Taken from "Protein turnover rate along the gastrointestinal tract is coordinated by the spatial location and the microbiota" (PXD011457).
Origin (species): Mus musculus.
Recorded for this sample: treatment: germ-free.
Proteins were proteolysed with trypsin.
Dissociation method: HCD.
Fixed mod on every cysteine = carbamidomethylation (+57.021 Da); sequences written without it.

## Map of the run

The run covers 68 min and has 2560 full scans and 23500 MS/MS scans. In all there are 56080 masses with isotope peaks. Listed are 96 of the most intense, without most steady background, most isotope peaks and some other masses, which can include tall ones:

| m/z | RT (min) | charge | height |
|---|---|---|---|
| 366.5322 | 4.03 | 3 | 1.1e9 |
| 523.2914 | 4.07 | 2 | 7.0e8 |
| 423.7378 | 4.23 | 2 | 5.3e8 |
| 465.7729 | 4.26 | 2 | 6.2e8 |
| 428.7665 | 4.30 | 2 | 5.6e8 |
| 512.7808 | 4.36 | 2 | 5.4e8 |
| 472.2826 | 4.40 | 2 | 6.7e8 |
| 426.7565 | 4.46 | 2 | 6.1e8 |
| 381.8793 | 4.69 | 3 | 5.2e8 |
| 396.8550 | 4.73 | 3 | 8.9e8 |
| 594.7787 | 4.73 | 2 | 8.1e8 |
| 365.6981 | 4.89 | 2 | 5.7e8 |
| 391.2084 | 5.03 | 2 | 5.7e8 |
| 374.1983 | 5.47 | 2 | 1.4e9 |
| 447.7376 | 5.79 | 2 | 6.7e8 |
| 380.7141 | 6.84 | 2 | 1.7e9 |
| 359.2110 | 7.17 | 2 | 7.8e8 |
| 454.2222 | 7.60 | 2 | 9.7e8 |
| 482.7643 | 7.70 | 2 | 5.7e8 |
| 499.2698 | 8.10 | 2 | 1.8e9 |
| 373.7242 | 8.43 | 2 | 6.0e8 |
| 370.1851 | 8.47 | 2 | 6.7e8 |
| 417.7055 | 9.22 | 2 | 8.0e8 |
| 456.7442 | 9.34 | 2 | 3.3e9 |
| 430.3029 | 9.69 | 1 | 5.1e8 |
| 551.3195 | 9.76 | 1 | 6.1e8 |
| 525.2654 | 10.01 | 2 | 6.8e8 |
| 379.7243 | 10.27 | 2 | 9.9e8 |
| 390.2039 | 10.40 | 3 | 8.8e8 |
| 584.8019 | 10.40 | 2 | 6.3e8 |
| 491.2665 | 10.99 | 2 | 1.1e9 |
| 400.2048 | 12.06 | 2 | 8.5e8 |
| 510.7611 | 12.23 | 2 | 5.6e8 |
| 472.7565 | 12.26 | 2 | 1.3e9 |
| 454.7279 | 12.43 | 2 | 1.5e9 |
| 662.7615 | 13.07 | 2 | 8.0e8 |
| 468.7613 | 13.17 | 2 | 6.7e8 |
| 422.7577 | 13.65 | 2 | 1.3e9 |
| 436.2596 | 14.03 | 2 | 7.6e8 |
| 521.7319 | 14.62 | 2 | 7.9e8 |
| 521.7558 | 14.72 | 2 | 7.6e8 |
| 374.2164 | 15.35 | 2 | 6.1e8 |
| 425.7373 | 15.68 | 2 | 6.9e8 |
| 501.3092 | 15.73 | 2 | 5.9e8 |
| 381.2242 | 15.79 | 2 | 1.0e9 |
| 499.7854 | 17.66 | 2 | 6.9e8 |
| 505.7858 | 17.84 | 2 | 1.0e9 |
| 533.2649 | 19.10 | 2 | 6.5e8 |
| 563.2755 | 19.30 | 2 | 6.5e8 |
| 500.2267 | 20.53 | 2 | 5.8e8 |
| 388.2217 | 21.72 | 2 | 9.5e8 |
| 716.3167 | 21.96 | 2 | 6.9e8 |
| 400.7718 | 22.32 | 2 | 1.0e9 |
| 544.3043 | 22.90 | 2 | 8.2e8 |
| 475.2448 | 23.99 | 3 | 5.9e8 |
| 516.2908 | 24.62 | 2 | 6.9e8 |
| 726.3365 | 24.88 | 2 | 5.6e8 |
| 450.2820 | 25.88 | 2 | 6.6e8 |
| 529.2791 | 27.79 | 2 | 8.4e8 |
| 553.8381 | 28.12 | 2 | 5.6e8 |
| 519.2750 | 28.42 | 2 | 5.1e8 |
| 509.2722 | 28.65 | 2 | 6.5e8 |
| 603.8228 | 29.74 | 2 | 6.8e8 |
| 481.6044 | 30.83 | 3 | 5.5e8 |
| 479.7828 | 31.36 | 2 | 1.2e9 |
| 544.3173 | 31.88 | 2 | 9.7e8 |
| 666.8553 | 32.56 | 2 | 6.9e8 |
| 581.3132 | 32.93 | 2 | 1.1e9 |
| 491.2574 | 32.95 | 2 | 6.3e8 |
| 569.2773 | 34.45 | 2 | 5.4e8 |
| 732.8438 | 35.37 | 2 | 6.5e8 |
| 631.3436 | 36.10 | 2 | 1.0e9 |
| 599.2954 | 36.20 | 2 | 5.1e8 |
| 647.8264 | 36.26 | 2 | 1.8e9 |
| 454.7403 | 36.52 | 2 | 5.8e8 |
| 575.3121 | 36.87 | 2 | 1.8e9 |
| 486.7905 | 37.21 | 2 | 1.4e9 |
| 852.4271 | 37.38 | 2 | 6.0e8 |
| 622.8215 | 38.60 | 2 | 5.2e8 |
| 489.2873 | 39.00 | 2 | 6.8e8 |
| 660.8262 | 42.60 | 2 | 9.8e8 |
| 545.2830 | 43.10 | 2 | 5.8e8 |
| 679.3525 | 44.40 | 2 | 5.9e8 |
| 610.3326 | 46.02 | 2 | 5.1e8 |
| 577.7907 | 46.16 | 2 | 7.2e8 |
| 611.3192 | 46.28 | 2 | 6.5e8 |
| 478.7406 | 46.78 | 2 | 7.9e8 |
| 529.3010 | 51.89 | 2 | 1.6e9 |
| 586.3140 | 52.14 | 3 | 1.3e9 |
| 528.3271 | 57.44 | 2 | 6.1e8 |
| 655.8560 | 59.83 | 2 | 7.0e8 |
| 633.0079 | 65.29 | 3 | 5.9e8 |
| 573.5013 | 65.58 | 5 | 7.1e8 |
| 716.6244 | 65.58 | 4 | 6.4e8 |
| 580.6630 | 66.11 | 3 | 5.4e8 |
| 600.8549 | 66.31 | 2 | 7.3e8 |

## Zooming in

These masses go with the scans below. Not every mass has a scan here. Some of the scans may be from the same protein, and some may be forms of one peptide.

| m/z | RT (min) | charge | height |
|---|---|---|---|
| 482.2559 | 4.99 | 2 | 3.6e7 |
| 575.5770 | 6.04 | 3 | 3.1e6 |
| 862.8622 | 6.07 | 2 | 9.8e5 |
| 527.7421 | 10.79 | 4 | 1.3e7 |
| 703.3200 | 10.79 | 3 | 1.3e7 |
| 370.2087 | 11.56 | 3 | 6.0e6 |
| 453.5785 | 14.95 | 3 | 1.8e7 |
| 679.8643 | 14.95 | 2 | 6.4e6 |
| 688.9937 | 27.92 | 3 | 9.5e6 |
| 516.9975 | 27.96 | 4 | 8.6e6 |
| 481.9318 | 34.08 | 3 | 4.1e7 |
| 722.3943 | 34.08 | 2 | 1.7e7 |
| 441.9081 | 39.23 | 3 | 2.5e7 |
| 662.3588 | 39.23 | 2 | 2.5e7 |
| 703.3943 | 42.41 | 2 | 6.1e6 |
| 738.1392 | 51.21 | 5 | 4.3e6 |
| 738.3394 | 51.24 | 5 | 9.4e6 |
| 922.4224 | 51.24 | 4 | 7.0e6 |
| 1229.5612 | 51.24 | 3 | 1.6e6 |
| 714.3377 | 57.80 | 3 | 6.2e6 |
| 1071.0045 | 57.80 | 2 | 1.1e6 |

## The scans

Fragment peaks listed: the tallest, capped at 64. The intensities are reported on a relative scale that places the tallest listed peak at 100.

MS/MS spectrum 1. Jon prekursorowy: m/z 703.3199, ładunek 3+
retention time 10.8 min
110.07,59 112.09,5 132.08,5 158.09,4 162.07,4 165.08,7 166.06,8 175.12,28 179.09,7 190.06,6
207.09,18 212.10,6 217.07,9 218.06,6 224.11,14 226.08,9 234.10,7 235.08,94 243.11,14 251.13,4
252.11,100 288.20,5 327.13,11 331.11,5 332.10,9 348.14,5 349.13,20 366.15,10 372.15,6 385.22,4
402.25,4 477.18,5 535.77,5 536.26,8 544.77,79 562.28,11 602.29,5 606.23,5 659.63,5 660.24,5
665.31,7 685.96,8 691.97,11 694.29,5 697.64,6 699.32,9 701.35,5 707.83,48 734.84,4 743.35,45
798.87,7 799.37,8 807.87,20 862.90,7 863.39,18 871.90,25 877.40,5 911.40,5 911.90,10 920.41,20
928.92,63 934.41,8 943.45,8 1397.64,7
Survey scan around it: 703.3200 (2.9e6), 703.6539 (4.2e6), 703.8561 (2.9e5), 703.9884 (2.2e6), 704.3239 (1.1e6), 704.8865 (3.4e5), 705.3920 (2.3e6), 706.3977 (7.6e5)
Proposed sequence: NHNQEAPNDQNQRCNLR
Probability: 99%
Alternative assignments: n/a
Peak assignments:
mz,ion
110.07,immonium H
112.09,immonium R-NH3
158.09,y1-NH3+
175.12,y1+
212.10,internal PN
224.11,a2+
234.10,b2-H2O+
235.08,b2-NH3+
243.11,internal NQ
252.11,b2+
288.20,y2+
327.13,internal PND
348.14,b3-H2O+
349.13,b3-NH3+
366.15,b3+
372.15,internal NQE
385.22,y3-NH3+
402.25,y3+
477.18,b4-NH3+
536.26,y8-NH3++
544.77,y8++
562.28,y4+
602.29,y9++
606.23,b5-NH3+
665.31,y16+++
694.29,b6+
697.64,precursor-NH3+++
699.32,y11-NH3++
701.35,y5-NH3+
707.83,y11++
734.84,y12-NH3++
743.35,y12++
798.87,y13-H2O++
799.37,y13-NH3++
807.87,y13++
862.90,y14-H2O++
863.39,y14-NH3++
871.90,y14++
920.41,y15-NH3++
928.92,y15++
943.45,y7-NH3+
1397.64,y11-NH3+

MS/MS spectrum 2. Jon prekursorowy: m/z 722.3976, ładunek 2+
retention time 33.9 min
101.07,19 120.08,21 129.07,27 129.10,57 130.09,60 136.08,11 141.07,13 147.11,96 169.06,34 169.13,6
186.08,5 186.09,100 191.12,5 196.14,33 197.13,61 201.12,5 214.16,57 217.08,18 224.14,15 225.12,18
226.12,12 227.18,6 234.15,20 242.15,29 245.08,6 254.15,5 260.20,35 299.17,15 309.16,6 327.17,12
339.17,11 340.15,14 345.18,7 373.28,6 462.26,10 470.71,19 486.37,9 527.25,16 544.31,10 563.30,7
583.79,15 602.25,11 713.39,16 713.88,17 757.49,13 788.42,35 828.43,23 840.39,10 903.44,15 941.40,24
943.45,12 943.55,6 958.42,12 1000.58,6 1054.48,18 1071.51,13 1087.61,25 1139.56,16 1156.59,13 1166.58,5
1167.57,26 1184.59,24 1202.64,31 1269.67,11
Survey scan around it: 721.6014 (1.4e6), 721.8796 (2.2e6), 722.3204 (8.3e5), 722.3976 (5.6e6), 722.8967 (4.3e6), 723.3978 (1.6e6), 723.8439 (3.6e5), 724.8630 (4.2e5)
Proposed sequence: QLN(deam)SGADRDLLIK
Probability: 99%
Alternative assignments: n/a
Peak assignments:
mz,ion
101.07,a1+
129.07,internal GA
129.10,y1-H2O+
130.09,y1-NH3+
147.11,y1+
214.16,a2+
224.14,b2-H2O+
225.12,b2-NH3+
227.18,internal LL
242.15,b2+
260.20,y2+
339.17,b3-H2O+
340.15,b3-NH3+
373.28,y3+
470.71,b9-H2O++
486.37,y4+
527.25,b10-H2O++
544.31,y10++
583.79,b11-H2O++
713.39,precursor-H2O++
713.88,precursor-NH3++
757.49,y6+
941.40,b9-NH3+
943.55,y8+
958.42,b9+
1000.58,y9+
1054.48,b10-NH3+
1071.51,b10+
1087.61,y10+
1156.59,a11+
1166.58,b11-H2O+
1167.57,b11-NH3+
1184.59,b11+
1202.64,y11+

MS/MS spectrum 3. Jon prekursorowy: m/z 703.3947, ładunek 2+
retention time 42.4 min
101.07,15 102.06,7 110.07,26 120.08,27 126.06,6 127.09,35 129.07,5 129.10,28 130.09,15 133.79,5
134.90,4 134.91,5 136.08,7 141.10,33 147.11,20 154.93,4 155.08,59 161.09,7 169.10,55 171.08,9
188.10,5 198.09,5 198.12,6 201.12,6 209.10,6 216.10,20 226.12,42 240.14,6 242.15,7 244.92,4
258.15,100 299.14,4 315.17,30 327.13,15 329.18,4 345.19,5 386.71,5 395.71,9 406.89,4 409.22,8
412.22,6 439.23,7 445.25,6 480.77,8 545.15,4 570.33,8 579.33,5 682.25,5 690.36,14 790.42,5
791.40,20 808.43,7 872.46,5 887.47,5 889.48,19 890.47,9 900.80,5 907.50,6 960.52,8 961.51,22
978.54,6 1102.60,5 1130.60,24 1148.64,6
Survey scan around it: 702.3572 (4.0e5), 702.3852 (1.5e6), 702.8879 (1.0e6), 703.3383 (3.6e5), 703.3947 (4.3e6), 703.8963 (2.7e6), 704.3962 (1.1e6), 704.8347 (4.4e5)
Proposed sequence: QSGAIIHTVALGPAA
Probability: 99%
Alternative assignments: n/a
Peak assignments:
mz,ion
101.07,a1+
110.07,immonium H
127.09,internal GP-CO
129.07,internal GA
141.10,internal PA-CO
155.08,internal GP
161.09,y2+
169.10,internal PA
188.10,a2+
198.09,b2-H2O+
201.12,internal TV
216.10,b2+
226.12,internal GPA
240.14,y3-H2O+
242.15,internal GAI
258.15,y3+
315.17,y4+
327.13,b4-NH3+
329.18,internal SGAI
345.19,b7-H2O++
395.71,b8-H2O++
409.22,internal HTVA
439.23,b5-H2O+
445.25,b9-H2O++
480.77,b10-H2O++
570.33,b6+
690.36,b7-NH3+
790.42,b8-H2O+
791.40,b8-NH3+
808.43,b8+
889.48,b9-H2O+
890.47,b9-NH3+
907.50,b9+
960.52,b10-H2O+
961.51,b10-NH3+
978.54,b10+
1148.64,b12+

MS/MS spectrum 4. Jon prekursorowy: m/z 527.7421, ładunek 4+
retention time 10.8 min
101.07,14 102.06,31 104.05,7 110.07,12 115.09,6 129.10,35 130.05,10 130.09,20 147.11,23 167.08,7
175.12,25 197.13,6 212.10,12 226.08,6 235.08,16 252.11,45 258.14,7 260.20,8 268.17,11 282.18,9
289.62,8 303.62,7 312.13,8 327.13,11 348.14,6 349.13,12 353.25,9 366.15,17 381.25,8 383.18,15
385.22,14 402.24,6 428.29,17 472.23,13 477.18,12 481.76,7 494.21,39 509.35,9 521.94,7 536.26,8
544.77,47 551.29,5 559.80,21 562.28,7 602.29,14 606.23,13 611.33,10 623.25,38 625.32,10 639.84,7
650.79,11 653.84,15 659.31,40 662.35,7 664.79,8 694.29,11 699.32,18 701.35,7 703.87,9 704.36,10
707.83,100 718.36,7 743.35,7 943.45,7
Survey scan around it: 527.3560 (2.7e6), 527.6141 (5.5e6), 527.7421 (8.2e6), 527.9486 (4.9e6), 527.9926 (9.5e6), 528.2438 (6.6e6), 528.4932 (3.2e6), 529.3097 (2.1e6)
Same neutral mass as scan 1, at another charge and at about the same time. Shared peaks include that scan's b6+, y1+, y3+, y4+, y8++, y9++, y11++ and y12++.
Proposed sequence: NHNQEAPNDQNQRCNLR
Probability: 99%
Alternative assignments: n/a
Peak assignments:
mz,ion
101.07,immonium Q
102.06,immonium E
110.07,immonium H
175.12,y1+
212.10,internal PN
235.08,b2-NH3+
252.11,b2+
303.62,b5-NH3++
312.13,b5++
327.13,internal PND
348.14,b3-H2O+
349.13,b3-NH3+
366.15,b3+
385.22,y3-NH3+
402.24,y3+
472.23,y11+++
477.18,b4-NH3+
494.21,b4+
536.26,y8-NH3++
544.77,y8++
562.28,y4+
602.29,y9++
606.23,b5-NH3+
623.25,b5+
650.79,y10-NH3++
659.31,y10++
694.29,b6+
699.32,y11-NH3++
701.35,y5-NH3+
707.83,y11++
743.35,y12++
943.45,y7-NH3+

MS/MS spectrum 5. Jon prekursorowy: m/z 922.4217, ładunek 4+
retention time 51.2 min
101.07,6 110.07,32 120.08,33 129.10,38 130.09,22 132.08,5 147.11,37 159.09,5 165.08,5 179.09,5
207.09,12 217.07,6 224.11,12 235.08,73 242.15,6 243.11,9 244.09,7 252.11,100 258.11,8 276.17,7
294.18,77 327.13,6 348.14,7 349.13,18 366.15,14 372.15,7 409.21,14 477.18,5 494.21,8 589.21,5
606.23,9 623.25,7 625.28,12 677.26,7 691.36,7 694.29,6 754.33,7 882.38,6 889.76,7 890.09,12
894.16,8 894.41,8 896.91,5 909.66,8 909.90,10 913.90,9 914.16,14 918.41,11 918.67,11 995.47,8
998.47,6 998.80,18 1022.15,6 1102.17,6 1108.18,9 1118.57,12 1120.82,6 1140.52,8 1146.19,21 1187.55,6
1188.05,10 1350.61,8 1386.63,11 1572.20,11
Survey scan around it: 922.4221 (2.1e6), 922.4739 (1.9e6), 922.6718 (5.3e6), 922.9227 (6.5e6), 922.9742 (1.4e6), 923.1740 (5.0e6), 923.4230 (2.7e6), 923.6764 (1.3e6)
Relative to scan 4, this peptide measures about 1578.72 Da heavier. Recurring here: scan 4's b2+, b3+, b4+, b5+ and b6+. Moved by the same mass, divided by the ion's charge: scan 4's y11+++ to 998.47 (y24+++ here).
Proposed sequence: NHNQEAPNDQNQRCNLRSTWEVIQESEDFK
Probability: 90%
Alternative assignments: n/a
Peak assignments:
mz,ion
101.07,immonium Q
110.07,immonium H
120.08,immonium F
129.10,y1-H2O+
130.09,y1-NH3+
147.11,y1+
159.09,immonium W
224.11,a2+
235.08,b2-NH3+
242.15,internal IQ
243.11,internal NQ
244.09,internal DQ
252.11,b2+
258.11,internal QE
276.17,y2-H2O+
294.18,y2+
327.13,internal PND
348.14,b3-H2O+
349.13,b3-NH3+
366.15,b3+
372.15,internal NQE
409.21,y3+
477.18,b4-NH3+
494.21,b4+
606.23,b5-NH3+
623.25,b5+
625.28,y5+
677.26,b6-NH3+
694.29,b6+
754.33,y6+
882.38,y7+
889.76,y21+++
890.09,y21+++ iso1
995.47,y8+
998.47,y24+++
998.80,y24+++ iso1
1022.15,y25+++

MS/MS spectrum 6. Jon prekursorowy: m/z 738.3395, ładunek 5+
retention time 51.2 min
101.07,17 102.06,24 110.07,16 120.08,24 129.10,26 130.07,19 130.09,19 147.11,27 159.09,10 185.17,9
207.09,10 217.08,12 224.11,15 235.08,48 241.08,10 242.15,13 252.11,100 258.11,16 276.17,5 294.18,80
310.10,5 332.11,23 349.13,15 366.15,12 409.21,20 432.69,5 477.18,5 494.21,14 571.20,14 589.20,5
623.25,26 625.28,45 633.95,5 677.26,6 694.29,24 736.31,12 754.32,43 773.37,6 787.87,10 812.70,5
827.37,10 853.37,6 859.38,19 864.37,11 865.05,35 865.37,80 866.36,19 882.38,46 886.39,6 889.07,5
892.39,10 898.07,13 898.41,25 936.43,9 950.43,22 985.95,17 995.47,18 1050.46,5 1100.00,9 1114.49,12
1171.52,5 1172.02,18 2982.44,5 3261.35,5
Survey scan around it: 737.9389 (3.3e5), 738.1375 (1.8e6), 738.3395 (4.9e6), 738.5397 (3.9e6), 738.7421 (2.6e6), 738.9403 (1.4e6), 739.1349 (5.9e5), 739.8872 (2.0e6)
Proposed sequence: NHNQEAPNDQNQRCNLRSTWEVIQESEDFK selected as M+1
Probability: 85%
Alternative assignments: n/a
Peak assignments:
mz,ion
101.07,immonium Q
102.06,immonium E
110.07,immonium H
120.08,immonium F
129.10,y1-H2O+
130.09,y1-NH3+
147.11,y1+
159.09,immonium W
217.08,internal ES
224.11,a2+
235.08,b2-NH3+
242.15,internal IQ
252.11,b2+
258.11,internal QE
276.17,y2-H2O+
294.18,y2+
332.11,internal SED
349.13,b3-NH3+
366.15,b3+
409.21,y3+
432.69,y7-H2O++
477.18,b4-NH3+
494.21,b4+
623.25,b5+
625.28,y5+
677.26,b6-NH3+
694.29,b6+
736.31,y6-H2O+
754.32,y6+
864.37,y7-H2O+
865.05,b21+++
865.37,y7-H2O+ iso1
882.38,y7+
898.07,b22+++
898.41,b22+++ iso1
995.47,y8+

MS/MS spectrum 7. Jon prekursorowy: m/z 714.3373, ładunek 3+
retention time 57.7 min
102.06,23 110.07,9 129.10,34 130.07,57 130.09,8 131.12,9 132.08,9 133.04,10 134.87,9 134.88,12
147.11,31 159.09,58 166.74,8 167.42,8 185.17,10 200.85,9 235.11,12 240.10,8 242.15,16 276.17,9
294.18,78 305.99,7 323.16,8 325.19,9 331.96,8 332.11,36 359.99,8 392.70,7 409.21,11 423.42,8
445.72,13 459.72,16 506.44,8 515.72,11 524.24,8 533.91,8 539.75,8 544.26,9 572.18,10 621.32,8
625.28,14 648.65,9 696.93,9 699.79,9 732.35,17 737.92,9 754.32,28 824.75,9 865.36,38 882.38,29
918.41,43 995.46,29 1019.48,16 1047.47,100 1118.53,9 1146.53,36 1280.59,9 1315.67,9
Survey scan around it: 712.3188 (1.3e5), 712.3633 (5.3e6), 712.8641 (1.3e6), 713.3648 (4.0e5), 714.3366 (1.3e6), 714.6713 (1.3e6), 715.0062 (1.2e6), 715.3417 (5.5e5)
Compared with scan 5, this peptide measures about 1545.67 Da lighter. The peaks in common include that scan's y1+, y2+, y3+, y5+, y6+, y7+ and y8+.
Proposed sequence: CNLRSTWEVIQESEDFK
Probability: 99%
Alternative assignments: n/a
Peak assignments:
mz,ion
102.06,immonium E
129.10,y1-H2O+
130.09,y1-NH3+
133.04,a1+
147.11,y1+
159.09,immonium W
242.15,internal IQ
276.17,y2-H2O+
294.18,y2+
332.11,internal SED
409.21,y3+
459.72,b7++
515.72,b8-NH3++
524.24,b8++
544.26,b4+
625.28,y5+
732.35,b6+
754.32,y6+
865.36,y7-NH3+
882.38,y7+
995.46,y8+
1019.48,a8+
1047.47,b8+
1118.53,a9+
1146.53,b9+

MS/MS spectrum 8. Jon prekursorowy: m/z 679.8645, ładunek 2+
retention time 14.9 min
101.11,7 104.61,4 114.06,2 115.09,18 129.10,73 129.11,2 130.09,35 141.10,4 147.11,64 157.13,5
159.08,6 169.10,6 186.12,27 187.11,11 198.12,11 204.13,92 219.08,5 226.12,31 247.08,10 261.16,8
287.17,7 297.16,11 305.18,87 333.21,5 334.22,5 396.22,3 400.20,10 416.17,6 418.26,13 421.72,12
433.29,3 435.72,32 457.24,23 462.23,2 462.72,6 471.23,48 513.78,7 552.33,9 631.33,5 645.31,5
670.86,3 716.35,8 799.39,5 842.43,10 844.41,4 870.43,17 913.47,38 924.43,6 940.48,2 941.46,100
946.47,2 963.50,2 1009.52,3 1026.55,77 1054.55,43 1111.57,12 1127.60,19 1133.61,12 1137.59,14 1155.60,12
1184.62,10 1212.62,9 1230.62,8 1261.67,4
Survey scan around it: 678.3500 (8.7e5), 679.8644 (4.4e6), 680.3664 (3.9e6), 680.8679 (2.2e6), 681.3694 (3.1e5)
Proposed sequence: PQAVRCSAAITGK
Probability: 99%
Alternative assignments: n/a
Peak assignments:
mz,ion
101.11,immonium K
129.10,y1-H2O+
130.09,y1-NH3+
147.11,y1+
159.08,internal SA
186.12,y2-H2O+
187.11,y2-NH3+
198.12,a2+
204.13,y2+
226.12,b2+
287.17,y3-H2O+
297.16,b3+
305.18,y3+
396.22,b4+
400.20,b7++
418.26,y4+
435.72,b8++
462.23,b9-H2O++
462.72,b9-NH3++
471.23,b9++
552.33,b5+
631.33,y12++
670.86,precursor-H2O++
799.39,b7+
842.43,a8+
870.43,b8+
913.47,a9+
924.43,b9-NH3+
941.46,b9+
946.47,y9-NH3+
963.50,y9+
1026.55,a10+
1054.55,b10+
1127.60,a11+
1133.61,y11+
1137.59,b11-H2O+
1155.60,b11+
1184.62,a12+
1212.62,b12+
1261.67,y12+

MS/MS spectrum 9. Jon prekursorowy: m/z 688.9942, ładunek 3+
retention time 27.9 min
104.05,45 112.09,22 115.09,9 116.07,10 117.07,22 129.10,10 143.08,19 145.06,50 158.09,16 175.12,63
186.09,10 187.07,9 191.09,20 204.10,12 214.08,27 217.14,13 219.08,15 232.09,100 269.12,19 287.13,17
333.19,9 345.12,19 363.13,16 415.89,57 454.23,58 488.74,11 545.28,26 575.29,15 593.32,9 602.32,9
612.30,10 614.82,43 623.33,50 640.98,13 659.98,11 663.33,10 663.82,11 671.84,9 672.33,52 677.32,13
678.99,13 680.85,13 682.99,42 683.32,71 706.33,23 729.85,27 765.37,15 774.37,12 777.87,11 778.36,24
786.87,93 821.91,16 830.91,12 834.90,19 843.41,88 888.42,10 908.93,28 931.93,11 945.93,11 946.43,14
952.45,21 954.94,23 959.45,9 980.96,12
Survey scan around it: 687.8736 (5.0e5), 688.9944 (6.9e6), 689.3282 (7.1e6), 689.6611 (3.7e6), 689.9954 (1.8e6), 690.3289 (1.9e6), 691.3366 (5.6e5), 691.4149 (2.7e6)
Proposed sequence: SGSMLNDDRLNRMNQASR
Probability: 99%
Alternative assignments: n/a
Peak assignments:
mz,ion
104.05,immonium M
112.09,immonium R-NH3
117.07,a2+
145.06,b2+
158.09,y1-NH3+
175.12,y1+
191.09,internal SM-CO
204.10,a3+
214.08,b3-H2O+
219.08,internal SM
232.09,b3+
269.12,internal QAS-H2O
287.13,internal QAS
333.19,y3+
345.12,b4-H2O+
363.13,b4+
488.74,y8++
545.28,y9++
575.29,y5+
614.82,y10-NH3++
623.33,y10++
640.98,y16+++
659.98,y17+++
671.84,y11-H2O++
672.33,y11-NH3++
680.85,y11++
682.99,precursor-H2O+++
683.32,precursor-NH3+++
706.33,y6+
729.85,y12-NH3++
786.87,y13-NH3++
843.41,y14-NH3++
908.93,y15-NH3++
945.93,b17++
946.43,b17++ iso1
952.45,y16-NH3++
959.45,y8-NH3+
980.96,y17-NH3++

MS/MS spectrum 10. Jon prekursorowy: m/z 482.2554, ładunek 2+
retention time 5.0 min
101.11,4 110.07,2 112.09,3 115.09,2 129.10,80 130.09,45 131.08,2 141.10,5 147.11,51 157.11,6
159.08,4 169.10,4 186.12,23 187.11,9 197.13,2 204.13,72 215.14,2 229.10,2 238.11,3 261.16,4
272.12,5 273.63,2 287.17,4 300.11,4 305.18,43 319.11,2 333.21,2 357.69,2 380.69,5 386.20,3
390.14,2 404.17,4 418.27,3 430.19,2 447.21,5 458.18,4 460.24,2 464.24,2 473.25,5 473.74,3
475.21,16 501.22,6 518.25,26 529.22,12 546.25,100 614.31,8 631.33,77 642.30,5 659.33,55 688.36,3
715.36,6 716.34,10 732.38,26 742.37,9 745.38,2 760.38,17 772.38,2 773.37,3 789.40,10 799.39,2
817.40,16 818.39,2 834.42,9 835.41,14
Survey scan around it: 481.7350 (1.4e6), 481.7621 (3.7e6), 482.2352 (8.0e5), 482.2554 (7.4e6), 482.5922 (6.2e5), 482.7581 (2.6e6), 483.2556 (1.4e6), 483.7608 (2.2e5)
Compared with scan 8, the neutral mass is about 395.22 Da lighter. The peaks in common include scan 8's y1+, y2+, y3+ and y4+. Shifted by that mass, divided by the ion's charge: that scan's b7+ to 404.17 (b3+ here), b8+ to 475.21 (b4+ here), b8++ to 238.11 (b4++ here), b9+ to 546.25 (b5+ here), b9++ to 273.63 (b5++ here).
Proposed sequence: RCSAAITGK
Probability: 99%
Alternative assignments: n/a
Peak assignments:
mz,ion
101.11,immonium K
112.09,immonium R-NH3
129.10,y1-H2O+
130.09,y1-NH3+
131.08,internal SA-CO
147.11,y1+
159.08,internal SA
186.12,y2-H2O+
187.11,y2-NH3+
197.13,internal IT-H2O
204.13,y2+
215.14,internal IT
229.10,b4-H2O++
238.11,b4++
273.63,b5++
287.17,y3-H2O+
300.11,b2-NH3+
305.18,y3+
319.11,internal CSA
380.69,b7++
390.14,internal CSAA
404.17,b3+
418.27,y4+
447.21,a4+
458.18,b4-NH3+
473.25,precursor-H2O++
473.74,precursor-NH3++
475.21,b4+
518.25,a5+
529.22,b5-NH3+
546.25,b5+
631.33,a6+
642.30,b6-NH3+
659.33,b6+
732.38,a7+
742.37,b7-H2O+
760.38,b7+
789.40,a8+
799.39,b8-H2O+
817.40,b8+

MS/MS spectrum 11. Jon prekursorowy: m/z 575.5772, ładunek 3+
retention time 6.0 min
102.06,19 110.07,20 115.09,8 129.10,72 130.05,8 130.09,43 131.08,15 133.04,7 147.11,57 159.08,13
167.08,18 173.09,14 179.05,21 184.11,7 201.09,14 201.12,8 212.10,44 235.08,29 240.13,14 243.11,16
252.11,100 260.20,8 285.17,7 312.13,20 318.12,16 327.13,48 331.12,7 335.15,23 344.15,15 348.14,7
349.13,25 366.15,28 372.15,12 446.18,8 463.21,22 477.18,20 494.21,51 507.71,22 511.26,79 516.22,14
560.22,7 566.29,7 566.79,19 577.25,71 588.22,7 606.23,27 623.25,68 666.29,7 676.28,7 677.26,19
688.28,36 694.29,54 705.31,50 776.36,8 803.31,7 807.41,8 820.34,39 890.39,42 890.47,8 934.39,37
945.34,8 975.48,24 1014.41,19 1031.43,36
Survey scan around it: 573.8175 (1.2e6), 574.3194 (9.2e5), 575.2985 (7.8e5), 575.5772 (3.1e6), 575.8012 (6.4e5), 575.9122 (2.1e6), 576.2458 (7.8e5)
Compared with scan 1, the neutral mass is about 383.23 Da lighter. Recurring here: scan 1's b2+, b3+ and b6+. Shifted by that mass, divided by the ion's charge: that scan's y4+ to 179.05 (y1+ here), y11++ to 516.22 (y8++ here).
Proposed sequence: NHNQEAPNDQNQRC
Probability: 99%
Alternative assignments: n/a
Peak assignments:
mz,ion
102.06,immonium E
110.07,immonium H
133.04,immonium C(cam)
173.09,internal EA-CO
179.05,y1+
184.11,internal PN-CO
201.09,internal EA
212.10,internal PN
235.08,b2-NH3+
243.11,internal NQ
252.11,b2+
285.17,internal QR
312.13,b5++
318.12,y2-NH3+
327.13,internal PND
335.15,y2+
348.14,b3-H2O+
349.13,b3-NH3+
366.15,b3+
372.15,internal NQE
446.18,y3-NH3+
463.21,y3+
477.18,b4-NH3+
494.21,b4+
507.71,y8-NH3++
516.22,y8++
560.22,y4-NH3+
577.25,y4+
606.23,b5-NH3+
623.25,b5+
666.29,a6+
676.28,b6-H2O+
677.26,b6-NH3+
688.28,y5-NH3+
694.29,b6+
705.31,y5+
803.31,y6-NH3+
820.34,y6+
934.39,y7+
1014.41,y8-NH3+
1031.43,y8+

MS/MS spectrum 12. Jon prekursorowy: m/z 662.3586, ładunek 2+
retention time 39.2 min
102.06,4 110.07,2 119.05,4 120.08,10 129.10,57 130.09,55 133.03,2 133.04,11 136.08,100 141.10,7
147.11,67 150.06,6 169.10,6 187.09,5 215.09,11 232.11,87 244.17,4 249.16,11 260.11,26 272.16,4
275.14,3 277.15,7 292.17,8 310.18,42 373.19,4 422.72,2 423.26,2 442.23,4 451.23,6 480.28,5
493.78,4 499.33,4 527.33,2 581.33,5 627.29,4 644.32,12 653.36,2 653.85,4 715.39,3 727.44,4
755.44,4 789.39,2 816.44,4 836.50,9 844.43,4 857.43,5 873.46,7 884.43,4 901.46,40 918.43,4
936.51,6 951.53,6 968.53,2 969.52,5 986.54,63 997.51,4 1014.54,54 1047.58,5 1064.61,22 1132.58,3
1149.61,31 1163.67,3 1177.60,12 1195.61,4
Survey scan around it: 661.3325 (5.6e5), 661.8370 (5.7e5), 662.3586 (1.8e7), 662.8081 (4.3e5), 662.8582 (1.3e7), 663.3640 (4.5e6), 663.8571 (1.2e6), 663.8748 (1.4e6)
Proposed sequence: CVIDRVTGLYK
Probability: 99%
Alternative assignments: n/a
Peak assignments:
mz,ion
129.10,y1-H2O+
130.09,y1-NH3+
133.04,a1+
136.08,immonium Y
147.11,y1+
232.11,a2+
249.16,internal LY-CO
260.11,b2+
272.16,internal TGL
277.15,internal LY
292.17,y2-H2O+
310.18,y2+
373.19,b3+
422.72,b7++
423.26,y3+
442.23,b8-H2O++
451.23,b8++
480.28,y4+
581.33,y5+
627.29,b5-NH3+
644.32,b5+
653.36,precursor-H2O++
653.85,precursor-NH3++
816.44,a7+
836.50,y7+
844.43,b7+
873.46,a8+
884.43,b8-NH3+
901.46,b8+
951.53,y8+
986.54,a9+
997.51,b9-NH3+
1014.54,b9+
1047.58,y9-NH3+
1064.61,y9+
1149.61,a10+
1163.67,y10+
1177.60,b10+

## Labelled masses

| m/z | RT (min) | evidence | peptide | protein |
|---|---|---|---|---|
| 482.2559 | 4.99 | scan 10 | RCSAAITGK | Clca1 |
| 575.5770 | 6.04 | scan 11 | NHNQEAPNDQNQRC | Clca1 |
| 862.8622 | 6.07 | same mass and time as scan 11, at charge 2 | NHNQEAPNDQNQRC | Clca1 |
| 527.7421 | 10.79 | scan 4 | NHNQEAPNDQNQRCNLR | Clca1 |
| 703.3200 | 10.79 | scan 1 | NHNQEAPNDQNQRCNLR | Clca1 |
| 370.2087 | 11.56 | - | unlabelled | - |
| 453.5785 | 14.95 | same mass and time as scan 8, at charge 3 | PQAVRCSAAITGK | Clca1 |
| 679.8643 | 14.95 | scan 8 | PQAVRCSAAITGK | Clca1 |
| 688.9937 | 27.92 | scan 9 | SGSMLNDDRLNRMNQASR | Clca1 |
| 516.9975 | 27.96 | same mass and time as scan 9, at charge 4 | SGSMLNDDRLNRMNQASR | Clca1 |
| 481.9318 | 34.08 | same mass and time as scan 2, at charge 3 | QLN(deam)SGADRDLLIK | Clca1 |
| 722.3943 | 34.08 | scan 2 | QLN(deam)SGADRDLLIK | Clca1 |
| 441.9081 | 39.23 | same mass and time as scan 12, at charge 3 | CVIDRVTGLYK | Clca1 |
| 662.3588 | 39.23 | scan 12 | CVIDRVTGLYK | Clca1 |
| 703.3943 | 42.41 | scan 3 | QSGAIIHTVALGPAA | Clca1 |
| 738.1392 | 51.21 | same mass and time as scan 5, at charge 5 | NHNQEAPNDQNQRCNLRSTWEVIQESEDFK | Clca1 |
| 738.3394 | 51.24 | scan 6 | NHNQEAPNDQNQRCNLRSTWEVIQESEDFK selected as M+1 | Clca1 |
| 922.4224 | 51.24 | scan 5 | NHNQEAPNDQNQRCNLRSTWEVIQESEDFK | Clca1 |
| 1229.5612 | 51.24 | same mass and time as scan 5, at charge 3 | NHNQEAPNDQNQRCNLRSTWEVIQESEDFK | Clca1 |
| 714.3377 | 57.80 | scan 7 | CNLRSTWEVIQESEDFK | Clca1 |
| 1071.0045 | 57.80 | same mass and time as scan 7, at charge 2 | CNLRSTWEVIQESEDFK | Clca1 |

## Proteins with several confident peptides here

- Scans 1, 2, 3, 4, 5, 6, 7, 8, 9, 10, 11 and 12: 10 peptides of Calcium-activated chloride channel regulator 1 (Clca1, Q9D7Z6). These scans cover residues 182-194, 211-221, 255-284, 315-332, 362-374 and 428-442 of its 913 residues.